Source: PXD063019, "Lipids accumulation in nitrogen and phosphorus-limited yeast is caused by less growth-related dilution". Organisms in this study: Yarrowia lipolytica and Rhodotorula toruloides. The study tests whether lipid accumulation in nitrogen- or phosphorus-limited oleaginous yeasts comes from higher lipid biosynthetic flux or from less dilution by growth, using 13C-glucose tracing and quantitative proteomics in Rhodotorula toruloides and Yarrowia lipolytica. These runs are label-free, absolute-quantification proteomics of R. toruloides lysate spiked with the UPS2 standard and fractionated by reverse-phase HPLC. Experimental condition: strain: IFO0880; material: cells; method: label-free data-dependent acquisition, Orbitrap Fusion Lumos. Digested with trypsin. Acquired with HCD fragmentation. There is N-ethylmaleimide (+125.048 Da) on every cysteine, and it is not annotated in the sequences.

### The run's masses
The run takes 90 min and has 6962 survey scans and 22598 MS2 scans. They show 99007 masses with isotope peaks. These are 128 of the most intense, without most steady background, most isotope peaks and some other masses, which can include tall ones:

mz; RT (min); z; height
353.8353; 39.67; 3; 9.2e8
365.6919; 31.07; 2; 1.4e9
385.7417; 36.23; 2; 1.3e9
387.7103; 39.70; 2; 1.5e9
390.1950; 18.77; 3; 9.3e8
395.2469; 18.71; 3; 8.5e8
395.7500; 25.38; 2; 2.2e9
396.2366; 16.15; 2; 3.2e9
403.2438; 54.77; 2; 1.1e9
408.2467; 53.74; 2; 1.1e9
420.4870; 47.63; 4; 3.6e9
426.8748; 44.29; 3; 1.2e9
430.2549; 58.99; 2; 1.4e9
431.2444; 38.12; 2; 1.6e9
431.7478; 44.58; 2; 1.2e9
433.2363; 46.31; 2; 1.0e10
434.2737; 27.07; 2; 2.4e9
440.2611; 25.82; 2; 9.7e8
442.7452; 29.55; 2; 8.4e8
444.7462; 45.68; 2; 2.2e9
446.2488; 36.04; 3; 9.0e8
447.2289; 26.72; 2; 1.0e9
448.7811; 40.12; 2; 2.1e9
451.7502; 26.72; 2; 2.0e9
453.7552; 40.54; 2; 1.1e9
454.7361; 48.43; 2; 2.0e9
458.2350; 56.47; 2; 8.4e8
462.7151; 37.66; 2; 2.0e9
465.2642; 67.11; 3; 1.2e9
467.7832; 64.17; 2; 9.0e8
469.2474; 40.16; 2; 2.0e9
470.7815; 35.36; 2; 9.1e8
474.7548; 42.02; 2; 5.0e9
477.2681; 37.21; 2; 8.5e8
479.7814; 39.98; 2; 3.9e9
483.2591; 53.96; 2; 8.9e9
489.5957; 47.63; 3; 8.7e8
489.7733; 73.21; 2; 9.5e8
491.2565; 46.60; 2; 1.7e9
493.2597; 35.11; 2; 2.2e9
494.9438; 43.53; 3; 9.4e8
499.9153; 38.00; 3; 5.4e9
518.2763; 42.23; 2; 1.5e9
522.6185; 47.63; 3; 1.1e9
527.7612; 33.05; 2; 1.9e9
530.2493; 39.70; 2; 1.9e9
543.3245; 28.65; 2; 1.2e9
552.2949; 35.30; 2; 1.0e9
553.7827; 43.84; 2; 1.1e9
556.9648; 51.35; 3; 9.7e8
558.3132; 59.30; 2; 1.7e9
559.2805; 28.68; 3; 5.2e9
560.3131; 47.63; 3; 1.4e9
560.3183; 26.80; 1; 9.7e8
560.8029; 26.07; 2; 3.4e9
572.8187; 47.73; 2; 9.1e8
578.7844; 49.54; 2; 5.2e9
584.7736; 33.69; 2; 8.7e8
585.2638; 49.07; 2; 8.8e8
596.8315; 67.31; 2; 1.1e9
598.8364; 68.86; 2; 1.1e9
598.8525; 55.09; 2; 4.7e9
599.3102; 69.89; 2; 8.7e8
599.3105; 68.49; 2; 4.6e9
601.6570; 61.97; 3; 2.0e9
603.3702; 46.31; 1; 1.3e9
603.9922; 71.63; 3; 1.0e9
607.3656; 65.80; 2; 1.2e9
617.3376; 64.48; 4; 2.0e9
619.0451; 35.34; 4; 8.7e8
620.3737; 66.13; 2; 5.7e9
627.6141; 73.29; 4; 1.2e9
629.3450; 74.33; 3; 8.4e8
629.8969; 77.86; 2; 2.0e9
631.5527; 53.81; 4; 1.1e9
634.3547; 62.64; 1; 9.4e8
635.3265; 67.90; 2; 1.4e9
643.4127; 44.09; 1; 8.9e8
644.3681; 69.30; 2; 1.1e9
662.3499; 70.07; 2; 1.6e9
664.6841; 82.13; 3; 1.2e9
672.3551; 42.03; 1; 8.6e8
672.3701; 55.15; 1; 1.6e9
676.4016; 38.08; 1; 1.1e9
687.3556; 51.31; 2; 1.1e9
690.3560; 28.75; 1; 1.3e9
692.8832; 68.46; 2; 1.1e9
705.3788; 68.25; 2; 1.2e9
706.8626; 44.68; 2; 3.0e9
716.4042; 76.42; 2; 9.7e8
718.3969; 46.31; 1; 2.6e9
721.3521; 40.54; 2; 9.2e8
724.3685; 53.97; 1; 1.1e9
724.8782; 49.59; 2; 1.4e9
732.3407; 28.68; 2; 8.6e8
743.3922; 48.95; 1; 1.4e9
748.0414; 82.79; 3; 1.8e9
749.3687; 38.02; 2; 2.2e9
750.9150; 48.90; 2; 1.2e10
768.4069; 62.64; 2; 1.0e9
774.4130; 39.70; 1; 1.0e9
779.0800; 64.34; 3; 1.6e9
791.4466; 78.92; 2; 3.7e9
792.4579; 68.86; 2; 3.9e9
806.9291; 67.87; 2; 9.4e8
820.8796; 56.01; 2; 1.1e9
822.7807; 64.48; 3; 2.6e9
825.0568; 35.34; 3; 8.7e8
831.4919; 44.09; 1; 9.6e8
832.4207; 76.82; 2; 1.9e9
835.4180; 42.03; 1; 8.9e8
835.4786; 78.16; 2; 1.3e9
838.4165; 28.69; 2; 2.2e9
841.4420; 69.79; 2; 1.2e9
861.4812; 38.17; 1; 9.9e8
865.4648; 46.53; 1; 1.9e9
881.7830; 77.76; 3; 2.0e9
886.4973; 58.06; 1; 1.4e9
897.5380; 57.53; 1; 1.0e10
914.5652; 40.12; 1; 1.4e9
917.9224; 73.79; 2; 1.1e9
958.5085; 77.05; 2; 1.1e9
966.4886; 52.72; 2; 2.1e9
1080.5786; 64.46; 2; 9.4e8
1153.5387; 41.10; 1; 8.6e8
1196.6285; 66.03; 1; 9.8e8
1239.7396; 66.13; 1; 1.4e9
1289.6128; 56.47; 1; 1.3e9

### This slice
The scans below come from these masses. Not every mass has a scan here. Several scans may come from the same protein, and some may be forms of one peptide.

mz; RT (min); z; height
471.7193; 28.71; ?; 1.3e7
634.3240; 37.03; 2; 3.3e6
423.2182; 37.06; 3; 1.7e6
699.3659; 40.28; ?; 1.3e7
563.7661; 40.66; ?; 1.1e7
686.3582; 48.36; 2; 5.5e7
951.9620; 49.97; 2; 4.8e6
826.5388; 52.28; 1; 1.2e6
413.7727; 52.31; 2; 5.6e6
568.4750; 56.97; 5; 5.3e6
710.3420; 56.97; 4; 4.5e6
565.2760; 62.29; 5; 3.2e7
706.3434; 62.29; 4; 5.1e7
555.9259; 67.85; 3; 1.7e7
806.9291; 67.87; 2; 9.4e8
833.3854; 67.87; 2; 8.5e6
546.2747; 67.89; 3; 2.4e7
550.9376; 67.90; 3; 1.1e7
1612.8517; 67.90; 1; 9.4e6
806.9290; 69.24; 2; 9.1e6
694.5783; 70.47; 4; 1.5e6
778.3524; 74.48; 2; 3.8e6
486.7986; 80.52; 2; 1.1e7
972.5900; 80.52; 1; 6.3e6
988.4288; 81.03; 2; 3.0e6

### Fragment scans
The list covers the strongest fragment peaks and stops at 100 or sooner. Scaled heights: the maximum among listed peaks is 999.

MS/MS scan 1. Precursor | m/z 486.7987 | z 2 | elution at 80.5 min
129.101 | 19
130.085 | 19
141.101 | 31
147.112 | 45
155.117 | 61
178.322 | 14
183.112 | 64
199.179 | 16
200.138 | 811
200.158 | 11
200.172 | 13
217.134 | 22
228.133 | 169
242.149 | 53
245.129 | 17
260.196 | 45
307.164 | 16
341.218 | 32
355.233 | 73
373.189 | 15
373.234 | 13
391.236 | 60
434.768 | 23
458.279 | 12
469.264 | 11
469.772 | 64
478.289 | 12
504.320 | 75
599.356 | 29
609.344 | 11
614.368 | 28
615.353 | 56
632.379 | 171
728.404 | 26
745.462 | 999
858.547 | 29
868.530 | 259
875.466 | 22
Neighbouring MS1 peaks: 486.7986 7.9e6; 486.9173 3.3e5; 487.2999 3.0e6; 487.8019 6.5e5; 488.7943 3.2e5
Proposed sequence: NILQLMLK - very strong
Protein: RHTO0S09e02828g1_1 (RHTO0S_09e02828g, A0A061BBM6)
Peak labels:
129.101 → y(1)-H2O
130.085 → y(1)-NH3
147.112 → y(1)
200.138 → a(2)
228.133 → b(2)
242.149 → int(LQ)
245.129 → int(LM)
260.196 → y(2)
341.218 → b(3)
355.233 → int(ILQ)
373.189 → int(QLM)
373.234 → y(6)^2
391.236 → y(3)
478.289 → prec-NH3^2
504.320 → y(4)
615.353 → y(5)-NH3
632.379 → y(5)
745.462 → y(6)
858.547 → y(7)

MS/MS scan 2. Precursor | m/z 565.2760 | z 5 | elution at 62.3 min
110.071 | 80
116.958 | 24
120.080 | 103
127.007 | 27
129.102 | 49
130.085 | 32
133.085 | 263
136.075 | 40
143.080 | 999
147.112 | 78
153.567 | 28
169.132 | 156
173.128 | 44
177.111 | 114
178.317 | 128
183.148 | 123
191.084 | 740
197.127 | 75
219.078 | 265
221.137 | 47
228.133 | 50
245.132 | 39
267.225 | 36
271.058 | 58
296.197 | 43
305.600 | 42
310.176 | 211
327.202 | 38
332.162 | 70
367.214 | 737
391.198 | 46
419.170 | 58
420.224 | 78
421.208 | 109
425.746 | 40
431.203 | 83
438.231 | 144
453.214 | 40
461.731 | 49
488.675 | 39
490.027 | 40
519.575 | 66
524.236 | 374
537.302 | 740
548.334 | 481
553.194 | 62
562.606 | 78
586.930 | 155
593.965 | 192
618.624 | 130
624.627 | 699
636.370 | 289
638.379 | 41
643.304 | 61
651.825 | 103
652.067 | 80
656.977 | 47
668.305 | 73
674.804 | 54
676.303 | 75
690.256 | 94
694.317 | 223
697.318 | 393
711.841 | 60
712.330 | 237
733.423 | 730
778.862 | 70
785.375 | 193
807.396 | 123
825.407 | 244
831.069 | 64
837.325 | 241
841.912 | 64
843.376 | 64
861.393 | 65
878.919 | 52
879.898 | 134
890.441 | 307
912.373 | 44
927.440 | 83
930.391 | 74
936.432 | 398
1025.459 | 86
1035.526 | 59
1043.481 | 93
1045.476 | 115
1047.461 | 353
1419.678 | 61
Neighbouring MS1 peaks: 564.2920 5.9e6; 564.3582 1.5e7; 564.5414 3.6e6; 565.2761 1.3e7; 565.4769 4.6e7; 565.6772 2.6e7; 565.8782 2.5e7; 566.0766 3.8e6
Proposed sequence: SMLSDHATSLPIFHGHGDADPVVQYK - very strong
Protein: Acyl-protein thioesterase 1 (FGENESH: predicted gene_10.289, A0A0K3CQV7)
Peak labels:
110.071 → immonium H
120.080 → immonium F
129.102 → y(1)-H2O
130.085 → y(1)-NH3
136.075 → immonium Y
147.112 → y(1)
169.132 → int(PV-CO)
191.084 → a(2)
197.127 → int(PV)
219.078 → b(2)
228.133 → int(VQ)
245.132 → int(ML)
296.197 → int(PVV)
310.176 → y(2)
327.202 → int(VVQ)
332.162 → b(3)
367.214 → y(6)^2
391.198 → int(VQY)
420.224 → y(3)-H2O
421.208 → y(3)-NH3
438.231 → y(3)
537.302 → y(4)
593.965 → y(16)^3
636.370 → y(5)
643.304 → y(12)^2
697.318 → b(20)^3
711.841 → y(13)^2
733.423 → y(6)
785.375 → y(14)^2
831.069 → y(23)^3
841.912 → y(15)^2
890.441 → y(16)^2
930.391 → b(9)
1025.459 → b(10)-H2O
1043.481 → b(10)
1045.476 → b(20)^2

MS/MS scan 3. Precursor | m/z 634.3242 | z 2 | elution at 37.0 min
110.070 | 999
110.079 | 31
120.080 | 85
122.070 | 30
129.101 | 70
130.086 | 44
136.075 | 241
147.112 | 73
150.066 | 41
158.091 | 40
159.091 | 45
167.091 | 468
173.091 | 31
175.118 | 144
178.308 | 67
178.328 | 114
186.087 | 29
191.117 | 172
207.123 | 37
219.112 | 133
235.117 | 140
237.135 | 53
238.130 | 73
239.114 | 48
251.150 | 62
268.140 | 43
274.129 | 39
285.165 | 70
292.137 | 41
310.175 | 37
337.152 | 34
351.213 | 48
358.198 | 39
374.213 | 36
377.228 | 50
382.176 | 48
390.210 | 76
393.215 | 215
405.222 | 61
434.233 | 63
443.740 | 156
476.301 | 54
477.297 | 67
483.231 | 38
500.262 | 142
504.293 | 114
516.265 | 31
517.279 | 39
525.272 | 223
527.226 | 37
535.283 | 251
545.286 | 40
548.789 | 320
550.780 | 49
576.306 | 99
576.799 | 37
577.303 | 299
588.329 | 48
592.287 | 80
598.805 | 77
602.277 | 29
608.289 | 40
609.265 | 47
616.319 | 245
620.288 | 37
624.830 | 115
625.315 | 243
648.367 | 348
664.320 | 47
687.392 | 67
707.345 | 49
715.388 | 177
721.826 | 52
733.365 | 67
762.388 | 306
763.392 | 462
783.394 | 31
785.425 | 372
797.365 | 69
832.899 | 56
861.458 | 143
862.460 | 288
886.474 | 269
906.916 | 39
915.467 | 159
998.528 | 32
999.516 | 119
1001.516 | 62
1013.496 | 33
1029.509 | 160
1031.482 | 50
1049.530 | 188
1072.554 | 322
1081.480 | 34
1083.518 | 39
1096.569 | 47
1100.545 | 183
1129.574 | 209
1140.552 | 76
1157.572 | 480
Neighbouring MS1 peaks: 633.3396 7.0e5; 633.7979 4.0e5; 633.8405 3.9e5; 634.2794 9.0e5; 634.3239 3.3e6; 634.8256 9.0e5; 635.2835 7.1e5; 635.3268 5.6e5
Proposed sequence: AFYTHLTSTAR - very strong
Protein: GAF domain-like protein (FGENESH: predicted gene_7.342, A0A0K3CLK8)
Peak labels:
110.070 → immonium H
120.080 → immonium F
136.075 → immonium Y
158.091 → y(1)-NH3
175.118 → y(1)
191.117 → a(2)
219.112 → b(2)
382.176 → b(3)
393.215 → y(7)^2
434.233 → y(4)
443.740 → y(8)^2
516.265 → y(9)-H2O^2
517.279 → y(5)-H2O
525.272 → y(9)^2
535.283 → y(5)
592.287 → a(5)
598.805 → y(10)^2
602.277 → b(5)-H2O
620.288 → b(5)
625.315 → prec-H2O^2
648.367 → y(6)
733.365 → b(6)
785.425 → y(7)
886.474 → y(8)
1049.530 → y(9)

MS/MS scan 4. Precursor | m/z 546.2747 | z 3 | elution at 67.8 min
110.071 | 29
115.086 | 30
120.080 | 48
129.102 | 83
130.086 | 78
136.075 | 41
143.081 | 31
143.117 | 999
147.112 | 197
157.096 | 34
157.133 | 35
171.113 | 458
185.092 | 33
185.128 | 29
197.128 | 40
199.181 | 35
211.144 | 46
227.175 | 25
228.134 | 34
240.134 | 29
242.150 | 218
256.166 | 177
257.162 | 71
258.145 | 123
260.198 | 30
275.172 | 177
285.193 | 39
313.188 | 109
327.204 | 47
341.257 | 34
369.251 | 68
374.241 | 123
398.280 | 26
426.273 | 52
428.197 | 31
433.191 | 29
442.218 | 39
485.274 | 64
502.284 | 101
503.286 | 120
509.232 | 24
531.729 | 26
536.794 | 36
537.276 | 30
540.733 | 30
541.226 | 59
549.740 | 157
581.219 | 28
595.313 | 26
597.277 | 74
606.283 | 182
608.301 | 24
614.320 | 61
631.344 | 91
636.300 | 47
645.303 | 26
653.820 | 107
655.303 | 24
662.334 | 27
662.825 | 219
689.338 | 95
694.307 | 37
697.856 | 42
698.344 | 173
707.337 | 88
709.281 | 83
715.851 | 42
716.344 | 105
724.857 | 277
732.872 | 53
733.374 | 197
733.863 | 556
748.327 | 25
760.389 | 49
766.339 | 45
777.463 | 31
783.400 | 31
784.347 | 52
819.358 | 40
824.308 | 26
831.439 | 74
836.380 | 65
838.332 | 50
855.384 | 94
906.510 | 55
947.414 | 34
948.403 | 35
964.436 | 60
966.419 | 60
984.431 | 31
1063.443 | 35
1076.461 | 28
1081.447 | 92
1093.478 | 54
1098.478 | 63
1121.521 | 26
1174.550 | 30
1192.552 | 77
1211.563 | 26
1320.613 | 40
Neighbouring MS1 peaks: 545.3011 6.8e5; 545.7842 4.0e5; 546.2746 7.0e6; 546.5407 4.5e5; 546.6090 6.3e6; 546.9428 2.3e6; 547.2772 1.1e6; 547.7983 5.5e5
Proposed sequence: AVAALLNEAEQEVQK plus an aluminium ion in place of three protons (+23.958 Da), site not determined - strong
Protein: NADH dehydrogenase [ubiquinone] 1 beta subcomplex subunit 9 (FGENESH: predicted gene_12.222, A0A061ATK7)
Peak labels:
115.086 → int(AA-CO)
129.102 → y(1)-H2O
130.086 → y(1)-NH3
143.081 → int(AA)
143.117 → a(2)
147.112 → y(1)
157.133 → int(AL-CO)
171.113 → b(2)
185.128 → int(AL)
199.181 → int(LL-CO)
227.175 → int(LL)
228.134 → int(LN)
242.150 → b(3)
256.166 → int(AAL)
257.162 → y(2)-H2O
258.145 → y(2)-NH3
275.172 → y(2)
285.193 → a(4)
313.188 → b(4)
369.251 → int(AALL)
374.241 → y(3)
398.280 → a(5)
426.273 → b(5)
428.197 → y(7)^2
485.274 → y(4)-H2O
503.286 → y(4)
540.733 → y(9)-H2O^2
541.226 → y(9)-NH3^2
549.740 → y(9)^2
597.277 → y(10)-H2O^2
606.283 → y(10)^2
614.320 → y(5)-NH3
631.344 → y(5)
653.820 → y(11)-H2O^2
662.825 → y(11)^2
689.338 → y(12)-H2O^2
698.344 → y(12)^2
724.857 → y(13)-H2O^2
733.863 → y(13)^2
766.339 → y(6)-H2O
783.400 → y(14)^2
784.347 → y(6)
855.384 → y(7)
966.419 → y(8)-H2O
984.431 → y(8)
1081.447 → y(9)-NH3
1098.478 → y(9)
1211.563 → y(10)

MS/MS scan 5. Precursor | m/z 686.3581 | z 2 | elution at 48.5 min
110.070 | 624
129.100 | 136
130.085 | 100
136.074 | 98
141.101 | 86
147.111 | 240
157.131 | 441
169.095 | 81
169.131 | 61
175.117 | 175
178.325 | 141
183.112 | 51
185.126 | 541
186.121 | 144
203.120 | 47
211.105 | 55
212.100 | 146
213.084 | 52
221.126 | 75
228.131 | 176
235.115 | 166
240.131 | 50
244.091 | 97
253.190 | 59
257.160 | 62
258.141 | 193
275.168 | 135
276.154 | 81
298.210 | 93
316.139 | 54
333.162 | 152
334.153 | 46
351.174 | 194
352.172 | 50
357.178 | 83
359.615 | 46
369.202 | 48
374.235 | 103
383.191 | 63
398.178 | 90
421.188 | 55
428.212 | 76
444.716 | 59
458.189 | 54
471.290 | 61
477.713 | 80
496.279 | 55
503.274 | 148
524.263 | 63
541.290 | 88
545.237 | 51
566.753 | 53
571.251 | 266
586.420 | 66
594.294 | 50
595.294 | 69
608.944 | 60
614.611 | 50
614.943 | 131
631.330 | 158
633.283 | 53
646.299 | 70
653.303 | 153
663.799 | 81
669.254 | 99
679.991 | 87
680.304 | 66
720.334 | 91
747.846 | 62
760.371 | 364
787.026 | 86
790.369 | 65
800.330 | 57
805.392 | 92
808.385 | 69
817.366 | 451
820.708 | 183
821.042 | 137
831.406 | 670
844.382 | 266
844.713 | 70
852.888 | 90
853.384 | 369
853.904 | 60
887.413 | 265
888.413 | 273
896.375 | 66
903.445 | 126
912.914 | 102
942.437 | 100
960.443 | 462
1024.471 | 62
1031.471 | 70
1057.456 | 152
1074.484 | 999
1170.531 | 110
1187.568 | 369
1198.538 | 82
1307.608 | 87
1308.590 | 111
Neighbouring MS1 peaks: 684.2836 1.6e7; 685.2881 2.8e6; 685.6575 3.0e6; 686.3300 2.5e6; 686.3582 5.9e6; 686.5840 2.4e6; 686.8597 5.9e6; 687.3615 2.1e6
Relative to scan 4, the neutral mass is about 265.10 Da lighter. Recurring here: scan 4's y(1), y(2), y(3), y(4) and y(5).
Proposed sequence: ALLNEAEQEVQK - very strong
Protein: NADH dehydrogenase [ubiquinone] 1 beta subcomplex subunit 9 (FGENESH: predicted gene_12.222, A0A061ATK7)
Peak labels:
129.100 → y(1)-H2O
130.085 → y(1)-NH3
147.111 → y(1)
157.131 → a(2)
185.126 → b(2)
258.141 → y(2)-NH3
275.168 → y(2)
298.210 → b(3)
374.235 → y(3)
503.274 → y(4)
524.263 → b(5)-NH3
541.290 → b(5)
594.294 → y(10)^2
595.294 → b(6)-NH3
631.330 → y(5)
760.371 → y(6)
831.406 → y(7)
942.437 → y(8)-H2O
960.443 → y(8)
1057.456 → y(9)-NH3
1074.484 → y(9)
1170.531 → y(10)-NH3
1187.568 → y(10)

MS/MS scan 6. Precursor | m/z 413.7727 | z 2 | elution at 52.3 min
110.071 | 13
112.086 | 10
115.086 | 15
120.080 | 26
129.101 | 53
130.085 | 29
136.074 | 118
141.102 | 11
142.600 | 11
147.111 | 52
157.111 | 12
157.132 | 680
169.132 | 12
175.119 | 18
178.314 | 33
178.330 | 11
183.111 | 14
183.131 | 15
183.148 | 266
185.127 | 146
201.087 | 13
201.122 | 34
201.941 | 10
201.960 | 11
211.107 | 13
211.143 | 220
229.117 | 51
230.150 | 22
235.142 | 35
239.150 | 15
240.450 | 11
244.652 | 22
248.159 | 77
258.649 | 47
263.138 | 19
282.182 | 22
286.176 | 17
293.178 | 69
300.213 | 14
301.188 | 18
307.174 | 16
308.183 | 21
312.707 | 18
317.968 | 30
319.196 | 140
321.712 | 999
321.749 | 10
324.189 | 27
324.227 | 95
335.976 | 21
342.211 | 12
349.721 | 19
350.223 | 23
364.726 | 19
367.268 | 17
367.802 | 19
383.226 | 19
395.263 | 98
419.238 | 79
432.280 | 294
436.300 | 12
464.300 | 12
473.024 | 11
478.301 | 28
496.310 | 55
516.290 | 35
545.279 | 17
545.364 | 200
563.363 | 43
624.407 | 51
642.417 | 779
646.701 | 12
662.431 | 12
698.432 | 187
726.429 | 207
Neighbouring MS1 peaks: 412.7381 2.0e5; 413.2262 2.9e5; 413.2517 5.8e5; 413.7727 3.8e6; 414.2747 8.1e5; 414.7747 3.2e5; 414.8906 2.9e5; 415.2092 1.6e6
Proposed sequence: AIPLIATK - very strong
Protein: Other/SCY1 protein kinase (AAT19DRAFT_15193, A0A2T0A6T6)
Peak labels:
129.101 → y(1)-H2O
130.085 → y(1)-NH3
147.111 → y(1)
157.132 → a(2)
183.148 → int(IP-CO)
185.127 → b(2)
211.143 → int(IP)
230.150 → y(2)-H2O
248.159 → y(2)
282.182 → b(3)
286.176 → int(IAT)
301.188 → y(3)-H2O
312.707 → y(6)-H2O^2
319.196 → y(3)
321.712 → y(6)^2
324.227 → int(IPL)
367.268 → a(4)
395.263 → b(4)
432.280 → y(4)
496.310 → int(PLIAT)
545.364 → y(5)
624.407 → y(6)-H2O
642.417 → y(6)

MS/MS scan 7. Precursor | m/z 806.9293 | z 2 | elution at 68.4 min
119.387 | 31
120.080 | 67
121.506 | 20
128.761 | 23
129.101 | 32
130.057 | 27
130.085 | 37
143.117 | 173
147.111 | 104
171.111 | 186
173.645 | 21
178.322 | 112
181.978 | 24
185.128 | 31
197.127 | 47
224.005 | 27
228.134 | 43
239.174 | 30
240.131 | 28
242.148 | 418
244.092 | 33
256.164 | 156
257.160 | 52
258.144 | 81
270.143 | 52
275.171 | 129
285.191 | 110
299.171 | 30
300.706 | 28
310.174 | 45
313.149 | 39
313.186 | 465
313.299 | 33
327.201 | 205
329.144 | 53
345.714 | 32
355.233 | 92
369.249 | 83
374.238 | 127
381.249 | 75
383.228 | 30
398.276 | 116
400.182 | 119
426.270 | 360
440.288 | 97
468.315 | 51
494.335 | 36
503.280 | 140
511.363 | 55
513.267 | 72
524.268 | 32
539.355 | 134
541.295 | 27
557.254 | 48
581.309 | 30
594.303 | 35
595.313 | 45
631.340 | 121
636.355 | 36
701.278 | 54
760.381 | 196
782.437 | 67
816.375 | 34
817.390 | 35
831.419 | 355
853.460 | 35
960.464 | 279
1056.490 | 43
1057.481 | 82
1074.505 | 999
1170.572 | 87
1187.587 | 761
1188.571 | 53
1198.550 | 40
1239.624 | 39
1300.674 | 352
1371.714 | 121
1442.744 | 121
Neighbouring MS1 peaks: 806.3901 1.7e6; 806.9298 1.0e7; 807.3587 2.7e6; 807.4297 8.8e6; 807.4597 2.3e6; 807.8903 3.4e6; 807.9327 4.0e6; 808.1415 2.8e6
Compared with scan 4, the neutral mass is about 23.96 Da lighter. Shared peaks include scan 4's b(3), b(4), b(5), y(1), y(2), y(3), y(4) and y(5). Shifted by that mass: that scan's y(6) to 760.381, y(7) to 831.419, y(8) to 960.464, y(9) to 1074.505, y(10) to 1187.587.
Proposed sequence: AVAALLNEAEQEVQK - very strong
Protein: NADH dehydrogenase [ubiquinone] 1 beta subcomplex subunit 9 (FGENESH: predicted gene_12.222, A0A061ATK7)
Peak labels:
129.101 → y(1)-H2O
130.085 → y(1)-NH3
143.117 → a(2)
147.111 → y(1)
171.111 → b(2)
185.128 → int(AL)
228.134 → int(LN)
242.148 → b(3)
244.092 → int(NE)
256.164 → int(AAL)
257.160 → y(2)-H2O
258.144 → y(2)-NH3
275.171 → y(2)
285.191 → a(4)
313.186 → b(4)
329.144 → int(AEQ)
355.233 → int(VAAL)
369.249 → int(AALL)
374.238 → y(3)
398.276 → a(5)
426.270 → b(5)
503.280 → y(4)
511.363 → a(6)
539.355 → b(6)
594.303 → y(10)^2
631.340 → y(5)
760.381 → y(6)
782.437 → b(8)
831.419 → y(7)
960.464 → y(8)
1056.490 → y(9)-H2O
1057.481 → y(9)-NH3
1074.505 → y(9)
1170.572 → y(10)-NH3
1187.587 → y(10)
1239.624 → b(12)
1300.674 → y(11)
1371.714 → y(12)
1442.744 → y(13)

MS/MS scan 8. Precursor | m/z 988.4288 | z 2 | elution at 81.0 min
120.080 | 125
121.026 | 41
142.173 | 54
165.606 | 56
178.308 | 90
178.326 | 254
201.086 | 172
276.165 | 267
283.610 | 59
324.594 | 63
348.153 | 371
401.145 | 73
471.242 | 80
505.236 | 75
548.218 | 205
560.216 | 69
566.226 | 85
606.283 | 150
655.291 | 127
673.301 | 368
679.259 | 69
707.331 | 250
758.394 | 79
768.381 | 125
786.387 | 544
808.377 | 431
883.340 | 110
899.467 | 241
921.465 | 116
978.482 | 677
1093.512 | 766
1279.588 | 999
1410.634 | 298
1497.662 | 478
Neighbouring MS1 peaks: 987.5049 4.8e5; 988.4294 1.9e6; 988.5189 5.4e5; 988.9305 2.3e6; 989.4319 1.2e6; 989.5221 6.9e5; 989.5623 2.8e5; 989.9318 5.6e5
Proposed sequence: AEFMSMWDGLTTTNDTR - very strong
Protein: RHTO0S09e02828g1_1 (RHTO0S_09e02828g, A0A061BBM6)
Peak labels:
120.080 → immonium F
201.086 → b(2)
276.165 → y(2)
348.153 → b(3)
505.236 → y(4)
548.218 → b(5)-H2O
566.226 → b(5)
606.283 → y(5)
679.259 → b(6)-H2O
707.331 → y(6)
808.377 → y(7)
883.340 → b(7)
921.465 → y(8)
978.482 → y(9)
1093.512 → y(10)
1279.588 → y(11)
1410.634 → y(12)
1497.662 → y(13)

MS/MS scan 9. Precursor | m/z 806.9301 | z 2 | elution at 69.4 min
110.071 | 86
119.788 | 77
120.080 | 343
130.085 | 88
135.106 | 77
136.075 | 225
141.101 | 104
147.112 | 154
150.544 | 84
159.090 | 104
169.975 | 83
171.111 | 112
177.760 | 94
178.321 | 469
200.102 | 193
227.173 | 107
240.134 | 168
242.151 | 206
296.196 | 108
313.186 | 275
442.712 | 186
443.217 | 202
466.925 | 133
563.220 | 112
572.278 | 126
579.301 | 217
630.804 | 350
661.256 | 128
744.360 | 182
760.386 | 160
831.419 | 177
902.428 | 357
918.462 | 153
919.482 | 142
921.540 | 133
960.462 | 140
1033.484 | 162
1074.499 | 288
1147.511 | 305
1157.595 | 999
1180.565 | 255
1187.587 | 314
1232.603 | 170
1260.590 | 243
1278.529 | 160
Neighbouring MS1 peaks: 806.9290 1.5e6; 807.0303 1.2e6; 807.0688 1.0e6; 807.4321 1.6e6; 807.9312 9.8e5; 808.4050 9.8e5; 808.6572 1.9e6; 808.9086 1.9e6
The same precursor as scan 7. Shared peaks include that scan's b(3), b(4), y(1), y(6), y(7), y(8), y(9) and y(10).
Proposed sequence: AVAALLNEAEQEVQK - very strong
Protein: NADH dehydrogenase [ubiquinone] 1 beta subcomplex subunit 9 (FGENESH: predicted gene_12.222, A0A061ATK7)
Peak labels:
130.085 → y(1)-NH3
147.112 → y(1)
171.111 → b(2)
242.151 → b(3)
313.186 → b(4)
760.386 → y(6)
831.419 → y(7)
960.462 → y(8)
1074.499 → y(9)
1187.587 → y(10)

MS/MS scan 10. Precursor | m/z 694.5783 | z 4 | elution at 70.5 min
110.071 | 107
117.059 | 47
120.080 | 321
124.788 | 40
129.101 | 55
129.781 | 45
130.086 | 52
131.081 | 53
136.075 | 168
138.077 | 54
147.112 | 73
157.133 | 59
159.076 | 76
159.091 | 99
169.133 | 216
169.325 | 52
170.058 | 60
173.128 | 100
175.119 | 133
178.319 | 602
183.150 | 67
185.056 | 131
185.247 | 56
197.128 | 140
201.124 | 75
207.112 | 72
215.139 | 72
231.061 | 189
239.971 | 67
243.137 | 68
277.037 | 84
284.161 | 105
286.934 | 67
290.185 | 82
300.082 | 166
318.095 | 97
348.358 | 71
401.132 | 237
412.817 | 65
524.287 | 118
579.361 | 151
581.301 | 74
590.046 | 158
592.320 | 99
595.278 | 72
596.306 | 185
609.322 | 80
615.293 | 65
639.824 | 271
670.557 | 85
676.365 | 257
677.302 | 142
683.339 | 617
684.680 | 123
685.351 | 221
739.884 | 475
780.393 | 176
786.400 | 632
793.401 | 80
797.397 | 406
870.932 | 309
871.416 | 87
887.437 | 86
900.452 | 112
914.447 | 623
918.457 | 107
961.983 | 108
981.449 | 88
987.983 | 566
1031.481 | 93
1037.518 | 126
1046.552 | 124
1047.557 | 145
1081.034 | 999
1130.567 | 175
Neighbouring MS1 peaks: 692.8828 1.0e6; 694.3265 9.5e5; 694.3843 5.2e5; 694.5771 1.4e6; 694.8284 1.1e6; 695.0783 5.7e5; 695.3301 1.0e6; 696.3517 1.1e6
Proposed sequence: DDSTPVSVFSFDLSSPSHISSHDRR - very strong
Protein: Other/SCY1 protein kinase (AAT19DRAFT_15193, A0A2T0A6T6)
Peak labels:
110.071 → immonium H
120.080 → immonium F
169.133 → int(PV-CO)
173.128 → int(LS-CO)
175.119 → y(1)
197.128 → int(PV)
201.124 → int(LS)
231.061 → b(2)
284.161 → int(PVS)
300.082 → b(3)-H2O
318.095 → b(3)
401.132 → b(4)-H2O
596.306 → y(10)^2
639.824 → y(11)^2
683.339 → y(12)^2
739.884 → y(13)^2
786.400 → y(21)^3
797.397 → y(14)^2
870.932 → y(15)^2
887.437 → y(24)^3
914.447 → y(16)^2
987.983 → y(17)^2
1037.518 → y(18)^2
1081.034 → y(19)^2
1130.567 → y(20)^2

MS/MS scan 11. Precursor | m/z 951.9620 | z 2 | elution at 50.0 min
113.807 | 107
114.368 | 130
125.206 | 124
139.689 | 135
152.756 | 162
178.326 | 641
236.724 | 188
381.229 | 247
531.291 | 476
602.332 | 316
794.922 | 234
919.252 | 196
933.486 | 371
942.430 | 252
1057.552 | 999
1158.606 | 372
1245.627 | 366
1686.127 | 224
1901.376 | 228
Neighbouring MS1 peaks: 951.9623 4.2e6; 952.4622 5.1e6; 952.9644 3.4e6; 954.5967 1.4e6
Proposed sequence: TVEAADASTPTAWAPSTAR - strong
Protein: BY PROTMAP: gi|647395809|emb|CDR37525.1| RHTO0S02e15984g1_1 [Rhodosporidium toruloides] (FGENESH: predicted gene_5.3, A0A0K3CDD7)
Peak labels:
531.291 → y(5)
602.332 → y(6)
1057.552 → y(10)
1158.606 → y(11)
1245.627 → y(12)

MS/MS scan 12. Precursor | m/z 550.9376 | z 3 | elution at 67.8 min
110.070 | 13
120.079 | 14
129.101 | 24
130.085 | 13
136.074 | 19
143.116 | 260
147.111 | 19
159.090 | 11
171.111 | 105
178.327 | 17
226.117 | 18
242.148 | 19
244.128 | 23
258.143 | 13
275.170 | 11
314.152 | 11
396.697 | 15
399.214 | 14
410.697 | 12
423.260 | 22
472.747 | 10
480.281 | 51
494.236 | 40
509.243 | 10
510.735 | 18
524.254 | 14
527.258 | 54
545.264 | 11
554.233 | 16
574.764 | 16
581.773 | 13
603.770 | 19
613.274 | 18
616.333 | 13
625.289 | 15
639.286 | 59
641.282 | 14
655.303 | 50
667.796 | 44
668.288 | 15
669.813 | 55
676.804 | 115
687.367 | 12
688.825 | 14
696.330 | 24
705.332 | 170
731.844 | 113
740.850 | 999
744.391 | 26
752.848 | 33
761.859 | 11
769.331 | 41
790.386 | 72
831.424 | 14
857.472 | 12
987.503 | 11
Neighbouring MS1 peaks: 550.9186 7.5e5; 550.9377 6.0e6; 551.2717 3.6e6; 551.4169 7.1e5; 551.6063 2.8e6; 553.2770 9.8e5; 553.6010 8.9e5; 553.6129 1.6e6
Against scan 9, this peptide measures about 37.95 Da heavier. Shared peaks include scan 9's b(2), b(3), y(1) and y(7).
Proposed sequence: AVAALLNEAEQEVQK, carrying a calcium ion in place of two protons (+37.947 Da) at an undetermined site - strong
Protein: NADH dehydrogenase [ubiquinone] 1 beta subcomplex subunit 9 (FGENESH: predicted gene_12.222, A0A061ATK7)
Peak labels:
129.101 → y(1)-H2O
130.085 → y(1)-NH3
143.116 → a(2)
147.111 → y(1)
171.111 → b(2)
242.148 → b(3)
258.143 → y(2)-NH3
275.170 → y(2)
494.236 → y(13)^3
527.258 → y(14)^3
545.264 → prec-NH3^3
613.274 → y(10)^2
669.813 → y(11)^2
696.330 → y(12)-H2O^2
705.332 → y(12)^2
731.844 → y(13)-H2O^2
740.850 → y(13)^2
790.386 → y(14)^2
831.424 → y(7)

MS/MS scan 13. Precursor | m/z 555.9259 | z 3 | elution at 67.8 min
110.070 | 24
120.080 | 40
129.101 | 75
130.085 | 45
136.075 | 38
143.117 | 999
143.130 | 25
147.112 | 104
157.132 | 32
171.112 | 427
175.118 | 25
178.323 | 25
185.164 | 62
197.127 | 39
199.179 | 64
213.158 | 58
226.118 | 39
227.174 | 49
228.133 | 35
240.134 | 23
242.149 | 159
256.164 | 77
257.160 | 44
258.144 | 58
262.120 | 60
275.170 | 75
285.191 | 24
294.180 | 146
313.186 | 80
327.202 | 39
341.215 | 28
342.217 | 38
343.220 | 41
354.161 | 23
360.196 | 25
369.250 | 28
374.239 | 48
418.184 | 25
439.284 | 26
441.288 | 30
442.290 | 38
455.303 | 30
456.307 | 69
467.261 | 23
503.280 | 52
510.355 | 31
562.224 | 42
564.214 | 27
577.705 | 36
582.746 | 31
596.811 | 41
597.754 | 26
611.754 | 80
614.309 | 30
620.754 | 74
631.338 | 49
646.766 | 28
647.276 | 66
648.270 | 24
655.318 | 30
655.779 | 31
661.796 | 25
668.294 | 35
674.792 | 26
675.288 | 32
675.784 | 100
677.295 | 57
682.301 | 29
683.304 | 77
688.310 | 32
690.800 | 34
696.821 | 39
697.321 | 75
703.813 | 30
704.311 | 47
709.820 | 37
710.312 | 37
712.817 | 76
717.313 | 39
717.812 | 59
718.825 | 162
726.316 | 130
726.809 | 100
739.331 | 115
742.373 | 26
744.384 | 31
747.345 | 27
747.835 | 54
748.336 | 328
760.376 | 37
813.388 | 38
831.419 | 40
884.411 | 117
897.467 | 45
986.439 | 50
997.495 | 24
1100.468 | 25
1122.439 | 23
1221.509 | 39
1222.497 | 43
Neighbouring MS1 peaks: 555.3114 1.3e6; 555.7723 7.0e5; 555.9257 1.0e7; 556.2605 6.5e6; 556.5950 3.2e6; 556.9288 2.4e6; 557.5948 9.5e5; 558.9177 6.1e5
Against scan 9, this peptide measures about 52.91 Da heavier. Recurring here: scan 9's b(2), b(3), b(4), y(1), y(6) and y(7).
Proposed sequence: AVAALLNEAEQEVQK with an iron(III) ion in place of three protons (+52.911 Da) (unlocalised) - strong
Protein: NADH dehydrogenase [ubiquinone] 1 beta subcomplex subunit 9 (FGENESH: predicted gene_12.222, A0A061ATK7)
Peak labels:
129.101 → y(1)-H2O
130.085 → y(1)-NH3
143.117 → a(2)
147.112 → y(1)
171.112 → b(2)
199.179 → int(LL-CO)
227.174 → int(LL)
228.133 → int(LN)
242.149 → b(3)
256.164 → int(AAL)
257.160 → y(2)-H2O
258.144 → y(2)-NH3
275.170 → y(2)
285.191 → a(4)
313.186 → b(4)
341.215 → int(LLN)
369.250 → int(AALL)
374.239 → y(3)
503.280 → y(4)
564.214 → y(9)^2
611.754 → y(10)-H2O^2
614.309 → y(5)-NH3
620.754 → y(10)^2
631.338 → y(5)
668.294 → y(11)-H2O^2
677.295 → y(11)^2
703.813 → y(12)-H2O^2
704.311 → y(12)-H2O^2 isotope
712.817 → y(12)^2
739.331 → y(13)-H2O^2
742.373 → y(6)-H2O
748.336 → y(13)^2
760.376 → y(6)
831.419 → y(7)
1222.497 → y(10)-H2O

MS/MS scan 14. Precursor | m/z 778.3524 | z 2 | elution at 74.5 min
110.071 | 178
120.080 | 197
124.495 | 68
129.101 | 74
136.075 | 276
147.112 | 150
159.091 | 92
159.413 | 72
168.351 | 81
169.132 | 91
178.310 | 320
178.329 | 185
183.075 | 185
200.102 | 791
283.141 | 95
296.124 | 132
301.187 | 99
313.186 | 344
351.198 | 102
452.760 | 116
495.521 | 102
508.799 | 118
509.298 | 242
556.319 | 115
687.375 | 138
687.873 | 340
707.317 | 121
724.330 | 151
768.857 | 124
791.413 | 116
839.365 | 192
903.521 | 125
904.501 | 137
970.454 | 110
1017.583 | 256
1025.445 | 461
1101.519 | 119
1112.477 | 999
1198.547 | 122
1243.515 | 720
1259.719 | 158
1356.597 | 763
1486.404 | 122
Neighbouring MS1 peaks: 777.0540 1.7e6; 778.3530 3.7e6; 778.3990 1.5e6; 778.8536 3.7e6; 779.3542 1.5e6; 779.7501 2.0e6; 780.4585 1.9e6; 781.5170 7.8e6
Proposed sequence: AQLMSWDEYAWR - very strong
Protein: Uncharacterized protein (AAT19DRAFT_14485, A0A2T0A7X6)
Peak labels:
136.075 → immonium Y
159.091 → immonium W
183.075 → b(2)-NH3
200.102 → b(2)
313.186 → b(3)
707.317 → y(5)-NH3
839.365 → y(6)
1025.445 → y(7)
1112.477 → y(8)
1243.515 → y(9)
1356.597 → y(10)

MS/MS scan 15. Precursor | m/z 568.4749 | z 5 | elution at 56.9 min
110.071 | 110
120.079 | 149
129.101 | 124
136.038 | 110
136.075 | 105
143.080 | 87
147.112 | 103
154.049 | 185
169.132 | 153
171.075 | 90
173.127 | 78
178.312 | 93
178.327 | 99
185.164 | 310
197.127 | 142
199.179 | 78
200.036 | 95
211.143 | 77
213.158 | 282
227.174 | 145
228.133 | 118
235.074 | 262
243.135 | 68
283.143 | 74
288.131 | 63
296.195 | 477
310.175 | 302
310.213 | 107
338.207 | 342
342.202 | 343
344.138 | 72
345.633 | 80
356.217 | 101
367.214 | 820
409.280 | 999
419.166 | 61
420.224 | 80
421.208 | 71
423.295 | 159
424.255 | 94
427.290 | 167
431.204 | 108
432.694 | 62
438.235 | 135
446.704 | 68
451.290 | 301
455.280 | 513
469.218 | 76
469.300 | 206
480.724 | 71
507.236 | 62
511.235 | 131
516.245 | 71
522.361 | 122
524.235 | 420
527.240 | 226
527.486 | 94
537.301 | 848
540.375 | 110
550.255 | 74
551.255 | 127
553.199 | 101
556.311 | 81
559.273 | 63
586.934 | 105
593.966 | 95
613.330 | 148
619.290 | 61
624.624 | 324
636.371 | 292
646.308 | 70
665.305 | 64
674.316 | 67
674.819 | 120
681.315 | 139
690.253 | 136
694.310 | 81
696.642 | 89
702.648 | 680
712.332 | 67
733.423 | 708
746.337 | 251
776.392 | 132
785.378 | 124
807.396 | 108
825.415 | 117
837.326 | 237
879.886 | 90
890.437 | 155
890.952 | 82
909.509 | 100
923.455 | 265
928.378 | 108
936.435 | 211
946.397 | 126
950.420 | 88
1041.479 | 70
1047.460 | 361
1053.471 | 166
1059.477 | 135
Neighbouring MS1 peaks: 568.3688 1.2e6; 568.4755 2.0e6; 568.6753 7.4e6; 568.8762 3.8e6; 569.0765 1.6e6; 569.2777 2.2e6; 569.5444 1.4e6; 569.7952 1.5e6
Relative to scan 2, this peptide measures about 15.99 Da heavier. The peaks in common include that scan's y(3), y(4), y(5), y(6), y(6)^2, y(14)^2, y(16)^2 and y(16)^3. Moved by the same mass, divided by the ion's charge: scan 2's b(2) to 235.074, b(9) to 946.397, b(10) to 1059.477, b(20)^2 to 1053.471, b(20)^3 to 702.648.
Proposed sequence: SM(ox)LSDHATSLPIFHGHGDADPVVQYK - strong
Protein: Acyl-protein thioesterase 1 (FGENESH: predicted gene_10.289, A0A0K3CQV7)
Peak labels:
110.071 → immonium H
120.079 → immonium F
129.101 → y(1)-H2O
136.075 → immonium Y
147.112 → y(1)
171.075 → b(2)-CH4SO
235.074 → b(2)
296.195 → int(PVV)
310.175 → y(2)
344.138 → b(6)^2
367.214 → y(6)^2
420.224 → y(3)-H2O
421.208 → y(3)-NH3
424.255 → int(PVVQ)
438.235 → y(3)
537.301 → y(4)
593.966 → y(16)^3
636.371 → y(5)
694.310 → b(7)-CH4SO
702.648 → b(20)^3
733.423 → y(6)
785.378 → y(14)^2
890.437 → y(16)^2
928.378 → b(9)-H2O
946.397 → b(9)
1041.479 → b(10)-H2O
1053.471 → b(20)^2
1059.477 → b(10)

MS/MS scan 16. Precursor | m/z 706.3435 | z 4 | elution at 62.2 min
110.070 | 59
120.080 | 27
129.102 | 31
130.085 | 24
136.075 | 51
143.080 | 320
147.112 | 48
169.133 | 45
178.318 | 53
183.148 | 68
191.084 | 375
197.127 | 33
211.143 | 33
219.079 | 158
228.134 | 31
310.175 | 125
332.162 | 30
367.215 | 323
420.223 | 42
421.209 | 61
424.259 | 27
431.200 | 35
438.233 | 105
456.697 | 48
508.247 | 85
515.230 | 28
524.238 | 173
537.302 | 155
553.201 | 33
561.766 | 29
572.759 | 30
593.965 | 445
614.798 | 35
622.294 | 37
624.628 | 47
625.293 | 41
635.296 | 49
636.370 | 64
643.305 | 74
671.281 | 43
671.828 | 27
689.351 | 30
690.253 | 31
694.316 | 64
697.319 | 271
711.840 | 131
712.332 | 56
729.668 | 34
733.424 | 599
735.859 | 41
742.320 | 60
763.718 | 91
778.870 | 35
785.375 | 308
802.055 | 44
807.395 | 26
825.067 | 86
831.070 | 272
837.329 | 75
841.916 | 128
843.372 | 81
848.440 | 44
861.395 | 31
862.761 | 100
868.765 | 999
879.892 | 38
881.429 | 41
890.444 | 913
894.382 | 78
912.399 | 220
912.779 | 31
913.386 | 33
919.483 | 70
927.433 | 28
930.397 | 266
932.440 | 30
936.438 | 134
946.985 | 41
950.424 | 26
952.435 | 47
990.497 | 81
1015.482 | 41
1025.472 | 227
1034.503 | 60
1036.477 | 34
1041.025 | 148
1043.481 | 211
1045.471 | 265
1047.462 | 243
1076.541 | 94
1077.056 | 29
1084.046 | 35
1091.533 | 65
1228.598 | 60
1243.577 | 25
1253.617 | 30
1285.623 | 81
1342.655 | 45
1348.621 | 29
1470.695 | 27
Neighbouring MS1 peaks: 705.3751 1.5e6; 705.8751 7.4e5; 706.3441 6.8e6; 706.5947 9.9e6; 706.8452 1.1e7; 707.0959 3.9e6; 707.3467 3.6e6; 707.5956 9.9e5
Same neutral mass as scan 2, at another charge and at about the same time. Recurring here: that scan's y(6)^2, y(12)^2, y(13)^2, y(14)^2, y(15)^2, y(16)^2, y(16)^3 and y(23)^3.
Proposed sequence: SMLSDHATSLPIFHGHGDADPVVQYK - very strong
Protein: Acyl-protein thioesterase 1 (FGENESH: predicted gene_10.289, A0A0K3CQV7)
Peak labels:
110.070 → immonium H
120.080 → immonium F
129.102 → y(1)-H2O
130.085 → y(1)-NH3
136.075 → immonium Y
147.112 → y(1)
169.133 → int(PV-CO)
183.148 → int(LP-CO)
191.084 → a(2)
197.127 → int(PV)
211.143 → int(LP)
219.079 → b(2)
228.134 → int(VQ)
310.175 → y(2)
332.162 → b(3)
367.215 → y(6)^2
420.223 → y(3)-H2O
421.209 → y(3)-NH3
438.233 → y(3)
456.697 → b(9)-H2O^2
537.302 → y(4)
561.766 → b(11)-H2O^2
593.965 → y(16)^3
614.798 → y(11)^2
635.296 → b(18)^3
636.370 → y(5)
643.305 → y(12)^2
671.281 → b(6)
689.351 → int(PIFHGH)
697.319 → b(20)^3
711.840 → y(13)^2
729.668 → b(21)^3
733.424 → y(6)
742.320 → b(7)
763.718 → y(21)^3
785.375 → y(14)^2
802.055 → y(22)^3
831.070 → y(23)^3
841.916 → y(15)^2
843.372 → b(8)
848.440 → y(7)
868.765 → y(24)^3
881.429 → y(16)-H2O^2
890.444 → y(16)^2
919.483 → y(8)
930.397 → b(9)
946.985 → y(17)^2
952.435 → b(18)^2
990.497 → y(18)^2
1015.482 → a(10)
1025.472 → b(10)-H2O
1034.503 → y(9)
1036.477 → b(20)-H2O^2
1041.025 → y(19)^2
1043.481 → b(10)
1045.471 → b(20)^2
1076.541 → y(20)^2
1091.533 → y(10)
1228.598 → y(11)
1253.617 → b(12)
1285.623 → y(12)

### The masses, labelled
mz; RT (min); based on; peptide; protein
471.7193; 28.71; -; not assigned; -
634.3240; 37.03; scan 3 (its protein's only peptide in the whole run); AFYTHLTSTAR; GAF domain-like protein (A0A0K3CLK8) (rests on one peptide)
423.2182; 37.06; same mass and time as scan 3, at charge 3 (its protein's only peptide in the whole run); AFYTHLTSTAR; GAF domain-like protein (A0A0K3CLK8) (rests on one peptide)
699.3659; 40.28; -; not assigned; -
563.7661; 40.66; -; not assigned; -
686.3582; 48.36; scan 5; ALLNEAEQEVQK; NADH dehydrogenase [ubiquinone] 1 beta subcomplex subunit 9 (A0A061ATK7)
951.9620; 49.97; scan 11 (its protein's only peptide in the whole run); TVEAADASTPTAWAPSTAR; BY PROTMAP: gi|647395809|emb|CDR37525.1| RHTO0S02e15984g1_1 [Rhodosporidium toruloides] (A0A0K3CDD7) (rests on one peptide)
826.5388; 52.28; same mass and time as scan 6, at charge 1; AIPLIATK; Other/SCY1 protein kinase (A0A2T0A6T6)
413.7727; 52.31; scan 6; AIPLIATK; Other/SCY1 protein kinase (A0A2T0A6T6)
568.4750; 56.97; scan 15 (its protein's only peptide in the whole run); SM(ox)LSDHATSLPIFHGHGDADPVVQYK; Acyl-protein thioesterase 1 (A0A0K3CQV7) (rests on one peptide)
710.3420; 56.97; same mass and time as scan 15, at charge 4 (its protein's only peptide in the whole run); SM(ox)LSDHATSLPIFHGHGDADPVVQYK; Acyl-protein thioesterase 1 (A0A0K3CQV7) (rests on one peptide)
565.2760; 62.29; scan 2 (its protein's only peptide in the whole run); SMLSDHATSLPIFHGHGDADPVVQYK; Acyl-protein thioesterase 1 (A0A0K3CQV7) (rests on one peptide)
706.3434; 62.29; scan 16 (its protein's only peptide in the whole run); SMLSDHATSLPIFHGHGDADPVVQYK; Acyl-protein thioesterase 1 (A0A0K3CQV7) (rests on one peptide)
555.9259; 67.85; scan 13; AVAALLNEAEQEVQK + an iron(III) ion in place of three protons (+52.911 Da) (site open); NADH dehydrogenase [ubiquinone] 1 beta subcomplex subunit 9 (A0A061ATK7)
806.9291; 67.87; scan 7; AVAALLNEAEQEVQK; NADH dehydrogenase [ubiquinone] 1 beta subcomplex subunit 9 (A0A061ATK7)
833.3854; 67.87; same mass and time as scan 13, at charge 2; AVAALLNEAEQEVQK with an iron(III) ion in place of three protons (+52.911 Da); the site is not settled; NADH dehydrogenase [ubiquinone] 1 beta subcomplex subunit 9 (A0A061ATK7)
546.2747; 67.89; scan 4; AVAALLNEAEQEVQK plus an aluminium ion in place of three protons (+23.958 Da), site not determined; NADH dehydrogenase [ubiquinone] 1 beta subcomplex subunit 9 (A0A061ATK7)
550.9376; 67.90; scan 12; AVAALLNEAEQEVQK + a calcium ion in place of two protons (+37.947 Da) (site open); NADH dehydrogenase [ubiquinone] 1 beta subcomplex subunit 9 (A0A061ATK7)
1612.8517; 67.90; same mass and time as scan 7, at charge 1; AVAALLNEAEQEVQK; NADH dehydrogenase [ubiquinone] 1 beta subcomplex subunit 9 (A0A061ATK7)
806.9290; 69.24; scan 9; AVAALLNEAEQEVQK; NADH dehydrogenase [ubiquinone] 1 beta subcomplex subunit 9 (A0A061ATK7)
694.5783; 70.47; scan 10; DDSTPVSVFSFDLSSPSHISSHDRR; Other/SCY1 protein kinase (A0A2T0A6T6)
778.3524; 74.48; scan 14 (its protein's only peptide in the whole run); AQLMSWDEYAWR; Uncharacterized protein (A0A2T0A7X6) (rests on one peptide)
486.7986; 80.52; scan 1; NILQLMLK; RHTO0S09e02828g1_1 (A0A061BBM6)
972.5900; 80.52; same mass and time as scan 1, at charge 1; NILQLMLK; RHTO0S09e02828g1_1 (A0A061BBM6)
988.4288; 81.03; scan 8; AEFMSMWDGLTTTNDTR; RHTO0S09e02828g1_1 (A0A061BBM6)

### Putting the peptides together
- Scans 1 and 8: 2 peptides of RHTO0S09e02828g1_1 (RHTO0S_09e02828g, A0A061BBM6). These scans cover residues 211-227 and 264-271 of its 362 residues.
- Scans 4, 5, 7, 9, 12 and 13: 2 peptides of NADH dehydrogenase [ubiquinone] 1 beta subcomplex subunit 9 (FGENESH: predicted gene_12.222, A0A061ATK7). These scans cover residues 62-76 of its 120 residues.
- Scans 6 and 10: 2 peptides of Other/SCY1 protein kinase (AAT19DRAFT_15193, A0A2T0A6T6). These scans cover residues 56-80 and 465-472 of its 986 residues.